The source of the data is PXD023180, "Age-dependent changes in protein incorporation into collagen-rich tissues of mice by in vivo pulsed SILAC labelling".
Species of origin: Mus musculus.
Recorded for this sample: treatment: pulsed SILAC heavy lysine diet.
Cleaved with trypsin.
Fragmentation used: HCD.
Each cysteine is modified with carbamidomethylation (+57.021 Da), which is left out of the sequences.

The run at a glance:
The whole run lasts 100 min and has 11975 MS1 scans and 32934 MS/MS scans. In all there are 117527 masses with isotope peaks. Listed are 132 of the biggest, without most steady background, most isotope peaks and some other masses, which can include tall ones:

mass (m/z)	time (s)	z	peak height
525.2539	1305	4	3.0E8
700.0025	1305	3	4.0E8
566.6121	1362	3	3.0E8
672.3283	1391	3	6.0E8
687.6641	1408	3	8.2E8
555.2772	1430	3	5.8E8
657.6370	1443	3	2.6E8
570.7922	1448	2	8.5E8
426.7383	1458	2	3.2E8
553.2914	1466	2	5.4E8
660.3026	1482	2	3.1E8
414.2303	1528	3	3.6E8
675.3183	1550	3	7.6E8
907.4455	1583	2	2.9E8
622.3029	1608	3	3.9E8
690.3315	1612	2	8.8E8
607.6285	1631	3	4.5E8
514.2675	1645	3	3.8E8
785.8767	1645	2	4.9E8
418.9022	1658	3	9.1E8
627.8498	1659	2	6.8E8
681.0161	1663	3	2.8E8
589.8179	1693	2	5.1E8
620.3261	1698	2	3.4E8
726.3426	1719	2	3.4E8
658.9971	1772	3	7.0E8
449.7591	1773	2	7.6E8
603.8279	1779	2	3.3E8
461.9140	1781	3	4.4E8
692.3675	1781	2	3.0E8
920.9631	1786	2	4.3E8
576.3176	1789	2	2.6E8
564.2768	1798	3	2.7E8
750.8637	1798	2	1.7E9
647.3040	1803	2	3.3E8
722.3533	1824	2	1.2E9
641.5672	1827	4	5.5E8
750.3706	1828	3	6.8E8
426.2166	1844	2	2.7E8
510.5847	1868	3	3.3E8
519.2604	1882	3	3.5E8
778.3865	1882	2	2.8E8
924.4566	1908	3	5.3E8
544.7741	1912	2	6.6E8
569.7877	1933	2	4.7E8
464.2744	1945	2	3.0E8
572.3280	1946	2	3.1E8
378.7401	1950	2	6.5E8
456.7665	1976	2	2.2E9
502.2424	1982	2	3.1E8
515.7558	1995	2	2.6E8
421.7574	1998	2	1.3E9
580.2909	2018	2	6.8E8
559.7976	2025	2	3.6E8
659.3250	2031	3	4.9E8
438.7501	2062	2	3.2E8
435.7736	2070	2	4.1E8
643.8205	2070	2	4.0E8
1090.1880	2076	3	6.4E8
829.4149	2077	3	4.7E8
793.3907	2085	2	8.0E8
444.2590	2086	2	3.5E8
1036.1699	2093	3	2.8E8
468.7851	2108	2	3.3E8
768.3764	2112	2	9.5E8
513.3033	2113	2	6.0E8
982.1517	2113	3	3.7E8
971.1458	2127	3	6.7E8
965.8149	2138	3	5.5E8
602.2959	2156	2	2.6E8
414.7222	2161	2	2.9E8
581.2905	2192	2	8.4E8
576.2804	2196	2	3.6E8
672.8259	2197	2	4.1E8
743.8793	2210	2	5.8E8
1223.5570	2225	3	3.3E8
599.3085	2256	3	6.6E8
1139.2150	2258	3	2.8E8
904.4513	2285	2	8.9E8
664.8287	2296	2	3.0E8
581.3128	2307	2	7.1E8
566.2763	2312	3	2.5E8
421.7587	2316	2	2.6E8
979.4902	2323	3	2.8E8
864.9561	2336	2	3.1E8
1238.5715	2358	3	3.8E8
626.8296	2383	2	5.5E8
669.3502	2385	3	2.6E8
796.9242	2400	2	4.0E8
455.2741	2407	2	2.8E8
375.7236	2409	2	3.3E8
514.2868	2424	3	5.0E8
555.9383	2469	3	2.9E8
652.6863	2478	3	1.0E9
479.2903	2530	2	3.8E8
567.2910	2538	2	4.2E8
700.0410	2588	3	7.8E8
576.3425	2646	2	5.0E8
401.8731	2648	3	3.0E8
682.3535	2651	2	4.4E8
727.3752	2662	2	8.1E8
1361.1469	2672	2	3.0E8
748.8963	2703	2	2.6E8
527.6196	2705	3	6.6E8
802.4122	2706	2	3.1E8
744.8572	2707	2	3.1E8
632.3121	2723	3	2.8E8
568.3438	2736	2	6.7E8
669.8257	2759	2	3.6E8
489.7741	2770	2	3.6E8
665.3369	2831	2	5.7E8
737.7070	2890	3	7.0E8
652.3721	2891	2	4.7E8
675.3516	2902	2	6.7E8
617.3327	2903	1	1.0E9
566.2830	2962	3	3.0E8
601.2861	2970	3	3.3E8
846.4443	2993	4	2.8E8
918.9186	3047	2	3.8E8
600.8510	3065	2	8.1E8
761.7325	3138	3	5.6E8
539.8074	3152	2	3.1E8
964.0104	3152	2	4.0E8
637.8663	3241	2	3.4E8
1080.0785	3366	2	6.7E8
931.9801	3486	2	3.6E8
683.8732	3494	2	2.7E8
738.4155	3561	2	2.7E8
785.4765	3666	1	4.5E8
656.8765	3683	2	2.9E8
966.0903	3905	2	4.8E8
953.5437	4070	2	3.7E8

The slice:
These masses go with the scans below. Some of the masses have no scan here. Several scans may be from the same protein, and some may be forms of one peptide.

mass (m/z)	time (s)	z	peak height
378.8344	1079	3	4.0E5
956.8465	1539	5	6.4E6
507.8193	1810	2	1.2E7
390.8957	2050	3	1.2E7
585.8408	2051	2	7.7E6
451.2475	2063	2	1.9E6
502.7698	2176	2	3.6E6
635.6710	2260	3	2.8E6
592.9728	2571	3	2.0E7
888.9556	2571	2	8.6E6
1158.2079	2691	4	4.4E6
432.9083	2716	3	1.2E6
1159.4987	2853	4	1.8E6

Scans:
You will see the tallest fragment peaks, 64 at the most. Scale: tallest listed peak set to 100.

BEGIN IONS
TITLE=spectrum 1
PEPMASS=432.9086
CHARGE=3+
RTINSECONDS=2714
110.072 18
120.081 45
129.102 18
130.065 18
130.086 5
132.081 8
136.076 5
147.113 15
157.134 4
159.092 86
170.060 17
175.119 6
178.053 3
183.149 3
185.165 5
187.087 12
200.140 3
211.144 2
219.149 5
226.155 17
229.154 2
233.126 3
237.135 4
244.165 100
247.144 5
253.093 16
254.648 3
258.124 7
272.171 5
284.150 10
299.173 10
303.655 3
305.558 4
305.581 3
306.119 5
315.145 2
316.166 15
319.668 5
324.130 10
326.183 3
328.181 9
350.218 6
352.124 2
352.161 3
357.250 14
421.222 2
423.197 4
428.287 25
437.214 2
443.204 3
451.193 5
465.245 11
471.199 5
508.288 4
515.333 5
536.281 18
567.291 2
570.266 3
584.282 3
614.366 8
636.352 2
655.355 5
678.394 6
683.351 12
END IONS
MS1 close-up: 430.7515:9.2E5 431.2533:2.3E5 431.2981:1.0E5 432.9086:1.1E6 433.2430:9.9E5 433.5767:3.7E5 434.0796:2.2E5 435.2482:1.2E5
What it could be: {"LVHDAFWALPK": 0.99}
Protein: Basement membrane-specific heparan sulfate proteoglycan core protein (Hspg2, Q05793)
Marked peaks:
147.113 y1
244.165 y2
357.250 y3
428.287 y4
614.366 y5
350.218 b3
465.245 b4
233.126 b4++
536.281 b5
683.351 b6
129.102 y1-H2O
130.086 y1-NH3
226.155 y2-H2O
299.173 y5-NH3++
185.165 a2
508.288 a5
655.355 a6
183.149 internal LP-CO
211.144 internal LP
237.135 internal VH
253.093 internal HD
258.124 internal WA
324.130 internal HDA
352.161 internal VHD
423.197 internal VHDA
471.199 internal HDAF
110.072 Imm-H
120.081 Imm-F
159.092 Imm-W

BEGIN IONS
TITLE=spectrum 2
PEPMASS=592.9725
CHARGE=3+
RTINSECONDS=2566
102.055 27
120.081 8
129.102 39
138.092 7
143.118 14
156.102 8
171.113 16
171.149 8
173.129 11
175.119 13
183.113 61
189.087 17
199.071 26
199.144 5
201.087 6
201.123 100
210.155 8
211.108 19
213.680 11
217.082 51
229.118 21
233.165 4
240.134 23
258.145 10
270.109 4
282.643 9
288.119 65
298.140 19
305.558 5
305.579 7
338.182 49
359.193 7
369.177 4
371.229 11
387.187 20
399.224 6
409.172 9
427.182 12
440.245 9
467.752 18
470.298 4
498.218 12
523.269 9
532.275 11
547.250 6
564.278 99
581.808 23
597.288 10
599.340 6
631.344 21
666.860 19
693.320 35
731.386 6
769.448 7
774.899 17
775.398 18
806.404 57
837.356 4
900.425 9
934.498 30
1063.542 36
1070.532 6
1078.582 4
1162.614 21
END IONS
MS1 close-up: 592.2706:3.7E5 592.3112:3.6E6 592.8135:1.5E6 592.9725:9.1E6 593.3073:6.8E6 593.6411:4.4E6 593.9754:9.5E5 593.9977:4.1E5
What it could be: {"EVSEAVVEKLEPEYR": 0.99}
Protein: Basement membrane-specific heparan sulfate proteoglycan core protein (Hspg2, Q05793)
Marked peaks:
175.119 y1
338.182 y2
564.278 y4
282.643 y4++
693.320 y5
806.404 y6
934.498 y7
467.752 y7++
1063.542 y8
532.275 y8++
1162.614 y9
581.808 y9++
631.344 y10++
666.860 y11++
731.386 y12++
774.899 y13++
229.118 b2
547.250 y4-NH3
523.269 y8-H2O++
211.108 b2-H2O
298.140 b3-H2O
427.182 b4-H2O
498.218 b5-H2O
597.288 b6-H2O
102.055 a1
201.123 a2
143.118 internal AV-CO
171.113 internal AV
171.149 internal VV-CO
189.087 internal SE-CO
199.071 internal SE-H2O
199.144 internal VV
201.087 internal EA
217.082 internal SE
240.134 internal EK-H2O
258.145 internal EK
270.109 internal SEA-H2O
288.119 internal SEA
371.229 internal EKL
387.187 internal VSEA
399.224 internal EAVV
470.298 internal VEKL
775.398 y13++ iso1

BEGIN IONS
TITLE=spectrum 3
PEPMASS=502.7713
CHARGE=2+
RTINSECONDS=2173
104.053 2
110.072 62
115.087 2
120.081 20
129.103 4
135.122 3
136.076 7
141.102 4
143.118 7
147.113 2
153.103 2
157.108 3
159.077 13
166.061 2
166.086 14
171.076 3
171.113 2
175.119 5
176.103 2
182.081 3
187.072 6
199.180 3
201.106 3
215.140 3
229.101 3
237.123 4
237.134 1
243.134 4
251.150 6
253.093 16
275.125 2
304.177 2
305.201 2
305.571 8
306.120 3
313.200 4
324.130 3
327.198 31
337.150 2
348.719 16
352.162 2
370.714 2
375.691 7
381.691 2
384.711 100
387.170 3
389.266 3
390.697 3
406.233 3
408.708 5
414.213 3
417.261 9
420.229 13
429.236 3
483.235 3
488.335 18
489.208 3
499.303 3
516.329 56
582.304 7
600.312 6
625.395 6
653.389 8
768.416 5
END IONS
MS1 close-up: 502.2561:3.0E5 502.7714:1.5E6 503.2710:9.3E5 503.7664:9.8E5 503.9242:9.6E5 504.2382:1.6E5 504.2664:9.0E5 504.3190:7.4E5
What it could be: {"RFLVHDAF": 0.98}
Protein: Basement membrane-specific heparan sulfate proteoglycan core protein (Hspg2, Q05793)
Marked peaks:
166.086 y1
237.123 y2
489.208 y4
304.177 b2
417.261 b3
516.329 b4
653.389 b5
327.198 b5++
768.416 b6
384.711 b6++
420.229 b7++
499.303 b4-NH3
389.266 a3
488.335 a4
625.395 a5
159.077 internal DA-CO
187.072 internal DA
237.134 internal VH
253.093 internal HD
324.130 internal HDA
352.162 internal VHD
110.072 Imm-H
120.081 Imm-F

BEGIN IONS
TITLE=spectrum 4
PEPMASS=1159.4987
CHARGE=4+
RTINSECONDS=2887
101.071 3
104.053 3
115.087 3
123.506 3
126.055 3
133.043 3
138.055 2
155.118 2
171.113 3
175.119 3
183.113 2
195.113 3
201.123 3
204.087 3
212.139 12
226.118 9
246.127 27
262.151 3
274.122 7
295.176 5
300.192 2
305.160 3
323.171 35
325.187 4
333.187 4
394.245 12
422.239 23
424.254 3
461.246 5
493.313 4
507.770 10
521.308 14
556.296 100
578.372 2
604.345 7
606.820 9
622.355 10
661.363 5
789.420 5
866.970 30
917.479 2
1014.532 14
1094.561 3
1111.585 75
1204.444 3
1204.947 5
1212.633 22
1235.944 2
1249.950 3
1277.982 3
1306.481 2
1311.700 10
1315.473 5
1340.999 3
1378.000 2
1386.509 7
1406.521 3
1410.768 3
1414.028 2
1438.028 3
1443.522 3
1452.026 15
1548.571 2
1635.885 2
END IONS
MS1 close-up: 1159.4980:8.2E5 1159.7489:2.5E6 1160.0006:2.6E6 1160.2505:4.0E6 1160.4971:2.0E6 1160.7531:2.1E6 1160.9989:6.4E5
What it could be: {"CIPASFHCDEESDCPDRSDEFGCMPPQVVTPPQQSIQASR": 0.99}
Protein: Basement membrane-specific heparan sulfate proteoglycan core protein (Hspg2, Q05793)
Marked peaks:
175.119 y1
262.151 y2
333.187 y3
461.246 y4
661.363 y6
789.420 y7
917.479 y8
1014.532 y9
507.770 y9++
1111.585 y10
556.296 y10++
1212.633 y11
606.820 y11++
1311.700 y12
1410.768 y13
1635.885 y15
866.970 y16++
274.122 b2
1548.571 b13
1204.444 b20++
1277.982 b21++
1306.481 b22++
1386.509 b23++
1452.026 b24++
1094.561 y10-NH3
1378.000 b23-NH3++
1443.522 b24-NH3++
133.043 a1
246.127 a2
183.113 internal VT-H2O
195.113 internal PP
201.123 internal VT
226.118 internal PQ
300.192 internal VVT
323.171 internal PPQ
325.187 internal PQV
422.239 internal PPQV
424.254 internal PQVV
521.308 internal PPQVV
622.355 internal PPQVVT
101.071 Imm-Q
104.053 Imm-M
1204.947 b20++ iso1

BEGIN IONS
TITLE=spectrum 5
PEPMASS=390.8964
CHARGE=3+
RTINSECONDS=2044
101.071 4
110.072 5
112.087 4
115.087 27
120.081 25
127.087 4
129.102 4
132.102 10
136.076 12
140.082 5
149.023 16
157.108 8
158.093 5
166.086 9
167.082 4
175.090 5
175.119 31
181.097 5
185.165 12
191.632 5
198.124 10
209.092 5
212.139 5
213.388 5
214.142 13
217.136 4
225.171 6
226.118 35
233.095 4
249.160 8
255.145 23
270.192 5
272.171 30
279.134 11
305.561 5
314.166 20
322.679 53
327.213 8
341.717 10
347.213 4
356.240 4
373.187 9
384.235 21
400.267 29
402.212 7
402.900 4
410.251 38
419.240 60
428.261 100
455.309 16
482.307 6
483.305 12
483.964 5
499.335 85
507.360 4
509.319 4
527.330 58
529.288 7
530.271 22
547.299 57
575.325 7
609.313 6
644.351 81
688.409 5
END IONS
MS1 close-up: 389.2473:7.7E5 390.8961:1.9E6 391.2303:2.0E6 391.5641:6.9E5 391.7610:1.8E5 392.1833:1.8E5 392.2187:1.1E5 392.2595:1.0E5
What it could be: {"RLGTVPQFPR": 0.99}
Protein: Basement membrane-specific heparan sulfate proteoglycan core protein (Hspg2, Q05793)
Marked peaks:
175.119 y1
272.171 y2
419.240 y3
547.299 y4
644.351 y5
322.679 y5++
270.192 b2
327.213 b3
428.261 b4
527.330 b5
157.108 y1-H2O
158.093 y1-NH3
255.145 y2-NH3
402.212 y3-NH3
529.288 y4-H2O
530.271 y4-NH3
314.166 y5-NH3++
127.087 b2-NH3++
410.251 b4-H2O
509.319 b5-H2O
400.267 a4
499.335 a5
198.124 internal PQ-CO
226.118 internal PQ
373.187 internal PQF
101.071 Imm-Q
112.087 Imm-R-NH3
120.081 Imm-F

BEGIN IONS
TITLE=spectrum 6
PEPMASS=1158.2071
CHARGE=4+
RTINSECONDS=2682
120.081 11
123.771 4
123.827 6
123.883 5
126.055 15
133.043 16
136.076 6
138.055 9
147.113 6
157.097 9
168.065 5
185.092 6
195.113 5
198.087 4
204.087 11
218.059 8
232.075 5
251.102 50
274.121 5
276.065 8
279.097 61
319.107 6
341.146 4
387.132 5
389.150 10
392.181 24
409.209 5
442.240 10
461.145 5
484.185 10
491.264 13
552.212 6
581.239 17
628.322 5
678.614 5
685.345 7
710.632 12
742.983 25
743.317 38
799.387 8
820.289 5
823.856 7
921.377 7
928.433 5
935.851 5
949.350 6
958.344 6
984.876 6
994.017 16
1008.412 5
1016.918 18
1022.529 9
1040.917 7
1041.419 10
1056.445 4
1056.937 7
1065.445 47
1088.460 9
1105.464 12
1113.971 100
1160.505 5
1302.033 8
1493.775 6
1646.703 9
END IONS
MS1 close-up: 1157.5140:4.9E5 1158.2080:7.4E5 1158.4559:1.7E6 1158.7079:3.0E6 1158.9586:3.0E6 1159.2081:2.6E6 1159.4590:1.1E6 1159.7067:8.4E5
What it could be: {"DYLCDGQEDCRDGSDELGCASPPPCEPNEFACENGHCALK": 0.90}
Protein: Basement membrane-specific heparan sulfate proteoglycan core protein (Hspg2, Q05793)
Marked peaks:
147.113 y1
491.264 y4
628.322 y5
685.345 y6
799.387 y7
928.433 y8
1088.460 y9
1646.703 y14
823.856 y14++
1016.918 y17++
1065.445 y18++
710.632 y18+++
1113.971 y19++
742.983 y19+++
279.097 b2
392.181 b3
552.212 b4
958.344 b16++
1008.412 y17-NH3++
1056.445 y18-H2O++
1056.937 y18-NH3++
1105.464 y19-NH3++
251.102 a2
157.097 internal SP-CO
185.092 internal SP
195.113 internal PP
218.059 internal GC
232.075 internal CA
274.121 internal LC
276.065 internal CD
319.107 internal CAS
341.146 internal EPN
387.132 internal PCE
389.150 internal LCD
461.145 internal CDGQ
484.185 internal PPCE
581.239 internal PPPCE
120.081 Imm-F
133.043 Imm-C(cam)
136.076 Imm-Y
743.317 y19+++ iso1

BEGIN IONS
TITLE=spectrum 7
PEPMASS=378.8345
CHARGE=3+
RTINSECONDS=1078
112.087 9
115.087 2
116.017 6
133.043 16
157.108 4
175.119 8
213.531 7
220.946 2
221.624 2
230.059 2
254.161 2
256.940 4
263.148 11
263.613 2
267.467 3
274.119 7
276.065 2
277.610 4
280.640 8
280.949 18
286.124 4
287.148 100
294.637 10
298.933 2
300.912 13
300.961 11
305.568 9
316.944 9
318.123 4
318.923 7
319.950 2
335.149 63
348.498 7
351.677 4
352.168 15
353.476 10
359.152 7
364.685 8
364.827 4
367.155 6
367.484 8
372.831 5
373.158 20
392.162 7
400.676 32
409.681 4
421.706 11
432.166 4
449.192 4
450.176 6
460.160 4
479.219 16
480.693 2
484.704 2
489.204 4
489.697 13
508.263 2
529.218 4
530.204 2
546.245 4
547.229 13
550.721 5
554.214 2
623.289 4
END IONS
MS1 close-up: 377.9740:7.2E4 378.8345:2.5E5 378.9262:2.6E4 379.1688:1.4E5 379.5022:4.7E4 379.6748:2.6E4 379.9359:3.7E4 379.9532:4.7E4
What it could be: {"CDRRPDCR": 0.99}
Protein: Basement membrane-specific heparan sulfate proteoglycan core protein (Hspg2, Q05793)
Marked peaks:
175.119 y1
335.149 y2
450.176 y3
547.229 y4
274.119 y4++
352.168 y5++
287.148 y6+++
276.065 b2
432.166 b3
294.637 b4++
400.676 b6++
480.693 b7++
157.108 y1-H2O
318.123 y2-NH3
529.218 y4-H2O
530.204 y4-NH3
421.706 y6-NH3++
479.219 y7-NH3++
286.124 b4-NH3++
392.162 b6-NH3++
133.043 a1
372.831 prec-H2O+++
373.158 prec-NH3+++
254.161 internal RP
112.087 Imm-R-NH3

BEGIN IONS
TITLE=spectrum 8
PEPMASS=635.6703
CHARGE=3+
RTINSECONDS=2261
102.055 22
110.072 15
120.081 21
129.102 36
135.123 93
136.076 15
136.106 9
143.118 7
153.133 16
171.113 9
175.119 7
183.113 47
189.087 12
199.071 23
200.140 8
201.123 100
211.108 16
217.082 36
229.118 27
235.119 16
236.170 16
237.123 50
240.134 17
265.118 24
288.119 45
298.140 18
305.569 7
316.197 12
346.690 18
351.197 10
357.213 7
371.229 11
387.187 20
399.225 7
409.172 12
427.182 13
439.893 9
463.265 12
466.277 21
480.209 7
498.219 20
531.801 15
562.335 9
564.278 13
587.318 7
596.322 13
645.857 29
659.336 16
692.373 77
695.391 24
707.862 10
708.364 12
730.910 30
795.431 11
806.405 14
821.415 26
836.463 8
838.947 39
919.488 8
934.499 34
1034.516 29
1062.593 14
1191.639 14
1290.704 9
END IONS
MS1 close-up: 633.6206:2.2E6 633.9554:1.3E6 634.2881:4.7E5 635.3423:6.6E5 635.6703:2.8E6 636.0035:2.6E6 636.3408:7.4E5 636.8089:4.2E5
Compared with scan 2, this peptide measures about 128.09 Da heavier. Shared peaks include that scan's b2. Shifted by that mass, divided by the ion's charge: scan 2's y2 to 466.277 (y3 here), y4 to 692.373 (y5 here), y4++ to 346.690 (y5++ here), y5 to 821.415 (y6 here), y6 to 934.499 (y7 here).
What it could be: {"EVSEAVVEKLEPEYRK": 0.99}
Protein: Basement membrane-specific heparan sulfate proteoglycan core protein (Hspg2, Q05793)
Marked peaks:
466.277 y3
692.373 y5
346.690 y5++
821.415 y6
934.499 y7
1062.593 y8
531.801 y8++
1191.639 y9
596.322 y9++
1290.704 y10
645.857 y10++
695.391 y11++
730.910 y12++
795.431 y13++
838.947 y14++
229.118 b2
129.102 y1-H2O
587.318 y9-H2O++
211.108 b2-H2O
298.140 b3-H2O
427.182 b4-H2O
498.219 b5-H2O
102.055 a1
201.123 a2
143.118 internal AV-CO
171.113 internal AV
189.087 internal SE-CO
199.071 internal SE-H2O
217.082 internal SE
288.119 internal SEA
357.213 internal VEK
371.229 internal EKL
387.187 internal VSEA
399.225 internal EAVV
136.076 Imm-Y

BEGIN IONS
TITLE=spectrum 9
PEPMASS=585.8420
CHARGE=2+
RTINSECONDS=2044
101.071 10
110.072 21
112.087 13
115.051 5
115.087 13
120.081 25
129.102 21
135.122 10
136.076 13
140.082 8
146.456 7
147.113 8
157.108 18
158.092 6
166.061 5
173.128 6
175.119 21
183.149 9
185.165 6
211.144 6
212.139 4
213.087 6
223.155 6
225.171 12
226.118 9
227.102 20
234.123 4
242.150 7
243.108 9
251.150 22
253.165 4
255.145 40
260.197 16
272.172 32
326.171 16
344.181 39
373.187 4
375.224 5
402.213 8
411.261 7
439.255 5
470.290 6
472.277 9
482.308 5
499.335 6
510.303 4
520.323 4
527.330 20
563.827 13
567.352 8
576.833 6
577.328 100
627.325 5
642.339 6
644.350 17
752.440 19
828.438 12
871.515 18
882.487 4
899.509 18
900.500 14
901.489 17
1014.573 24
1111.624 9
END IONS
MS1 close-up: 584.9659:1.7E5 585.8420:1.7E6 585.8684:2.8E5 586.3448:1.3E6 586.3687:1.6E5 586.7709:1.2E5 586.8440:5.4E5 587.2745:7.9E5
The same neutral mass as scan 5, at another charge and at about the same time. The peaks in common include that scan's b5, y1, y2 and y5.
What it could be: {"RLGTVPQFPR": 0.99}
Protein: Basement membrane-specific heparan sulfate proteoglycan core protein (Hspg2, Q05793)
Marked peaks:
175.119 y1
272.172 y2
644.350 y5
901.489 y8
1014.573 y9
527.330 b5
752.440 b7
899.509 b8
157.108 y1-H2O
158.092 y1-NH3
255.145 y2-NH3
402.213 y3-NH3
627.325 y5-NH3
253.165 b2-NH3
510.303 b5-NH3
882.487 b8-NH3
499.335 a5
871.515 a8
576.833 prec-H2O++
577.328 prec-NH3++
226.118 internal PQ
373.187 internal PQF
101.071 Imm-Q
112.087 Imm-R-NH3
120.081 Imm-F

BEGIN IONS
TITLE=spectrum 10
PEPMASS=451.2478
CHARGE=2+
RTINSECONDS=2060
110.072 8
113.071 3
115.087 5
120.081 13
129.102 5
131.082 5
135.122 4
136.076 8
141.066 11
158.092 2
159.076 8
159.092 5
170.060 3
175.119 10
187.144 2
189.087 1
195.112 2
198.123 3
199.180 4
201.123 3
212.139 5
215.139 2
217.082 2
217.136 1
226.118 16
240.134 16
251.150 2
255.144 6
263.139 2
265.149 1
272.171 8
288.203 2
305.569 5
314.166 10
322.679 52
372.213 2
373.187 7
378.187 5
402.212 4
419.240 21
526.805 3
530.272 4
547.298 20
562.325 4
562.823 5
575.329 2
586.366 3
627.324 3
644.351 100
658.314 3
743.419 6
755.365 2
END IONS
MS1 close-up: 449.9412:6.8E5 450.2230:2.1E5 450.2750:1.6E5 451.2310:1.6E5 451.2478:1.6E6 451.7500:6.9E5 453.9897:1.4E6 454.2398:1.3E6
Relative to scan 5, the neutral mass is about 269.19 Da lighter. The peaks in common include that scan's y1, y2, y3, y4, y5 and y5++. Moved by the same mass: scan 5's b4 to 159.076 (b2 here).
What it could be: {"GTVPQFPR": 0.99}
Protein: Basement membrane-specific heparan sulfate proteoglycan core protein (Hspg2, Q05793)
Marked peaks:
175.119 y1
272.171 y2
419.240 y3
547.298 y4
644.351 y5
322.679 y5++
743.419 y6
372.213 y6++
159.076 b2
158.092 y1-NH3
255.144 y2-NH3
402.212 y3-NH3
530.272 y4-NH3
627.324 y5-NH3
314.166 y5-NH3++
141.066 b2-H2O
240.134 b3-H2O
131.082 a2
198.123 internal PQ-CO
201.123 internal TV
226.118 internal PQ
373.187 internal PQF
120.081 Imm-F

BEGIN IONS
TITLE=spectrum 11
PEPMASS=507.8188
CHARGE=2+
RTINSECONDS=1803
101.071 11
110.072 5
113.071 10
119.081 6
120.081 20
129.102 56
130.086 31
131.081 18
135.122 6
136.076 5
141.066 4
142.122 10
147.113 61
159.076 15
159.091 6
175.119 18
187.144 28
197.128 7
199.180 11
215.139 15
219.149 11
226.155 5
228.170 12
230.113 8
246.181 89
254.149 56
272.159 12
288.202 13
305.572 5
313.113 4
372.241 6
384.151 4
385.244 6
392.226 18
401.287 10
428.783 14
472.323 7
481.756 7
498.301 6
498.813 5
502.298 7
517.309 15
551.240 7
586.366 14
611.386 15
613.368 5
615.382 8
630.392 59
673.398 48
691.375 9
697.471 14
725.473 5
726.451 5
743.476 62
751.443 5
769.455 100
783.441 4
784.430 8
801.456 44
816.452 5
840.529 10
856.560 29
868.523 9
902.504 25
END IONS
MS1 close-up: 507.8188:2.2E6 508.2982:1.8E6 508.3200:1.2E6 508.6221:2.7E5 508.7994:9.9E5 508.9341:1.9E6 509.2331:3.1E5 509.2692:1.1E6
What it could be: {"GTLIIRDVK": 0.99}
Protein: Basement membrane-specific heparan sulfate proteoglycan core protein (Hspg2, Q05793)
Marked peaks:
147.113 y1
246.181 y2
517.309 y4
630.392 y5
743.476 y6
372.241 y6++
856.560 y7
428.783 y7++
159.076 b2
272.159 b3
385.244 b4
769.455 b7
868.523 b8
129.102 y1-H2O
130.086 y1-NH3
228.170 y2-H2O
613.368 y5-NH3
726.451 y6-NH3
141.066 b2-H2O
254.149 b3-H2O
751.443 b7-H2O
131.081 a2
840.529 a8
498.813 prec-H2O++
187.144 internal TL-CO
197.128 internal TL-H2O
215.139 internal TL
498.301 internal IIRD

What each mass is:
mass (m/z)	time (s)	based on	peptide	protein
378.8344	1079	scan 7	CDRRPDCR	Hspg2
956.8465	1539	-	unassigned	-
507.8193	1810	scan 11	GTLIIRDVK	Hspg2
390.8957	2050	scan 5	RLGTVPQFPR	Hspg2
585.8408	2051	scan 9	RLGTVPQFPR	Hspg2
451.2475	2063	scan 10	GTVPQFPR	Hspg2
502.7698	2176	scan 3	RFLVHDAF	Hspg2
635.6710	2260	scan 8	EVSEAVVEKLEPEYRK	Hspg2
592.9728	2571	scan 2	EVSEAVVEKLEPEYR	Hspg2
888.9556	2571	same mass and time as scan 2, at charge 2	EVSEAVVEKLEPEYR	Hspg2
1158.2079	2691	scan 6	DYLCDGQEDCRDGSDELGCASPPPCEPNEFACENGHCALK	Hspg2
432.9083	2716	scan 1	LVHDAFWALPK	Hspg2
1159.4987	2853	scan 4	CIPASFHCDEESDCPDRSDEFGCMPPQVVTPPQQSIQASR	Hspg2

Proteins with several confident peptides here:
- Scans 1, 2, 3, 4, 5, 6, 7, 8, 9, 10 and 11: 10 peptides of Basement membrane-specific heparan sulfate proteoglycan core protein (Hspg2, Q05793). These scans cover residues 110-125, 188-197, 219-226, 301-340, 381-420, 462-470 and 588-600 of its 3707 residues.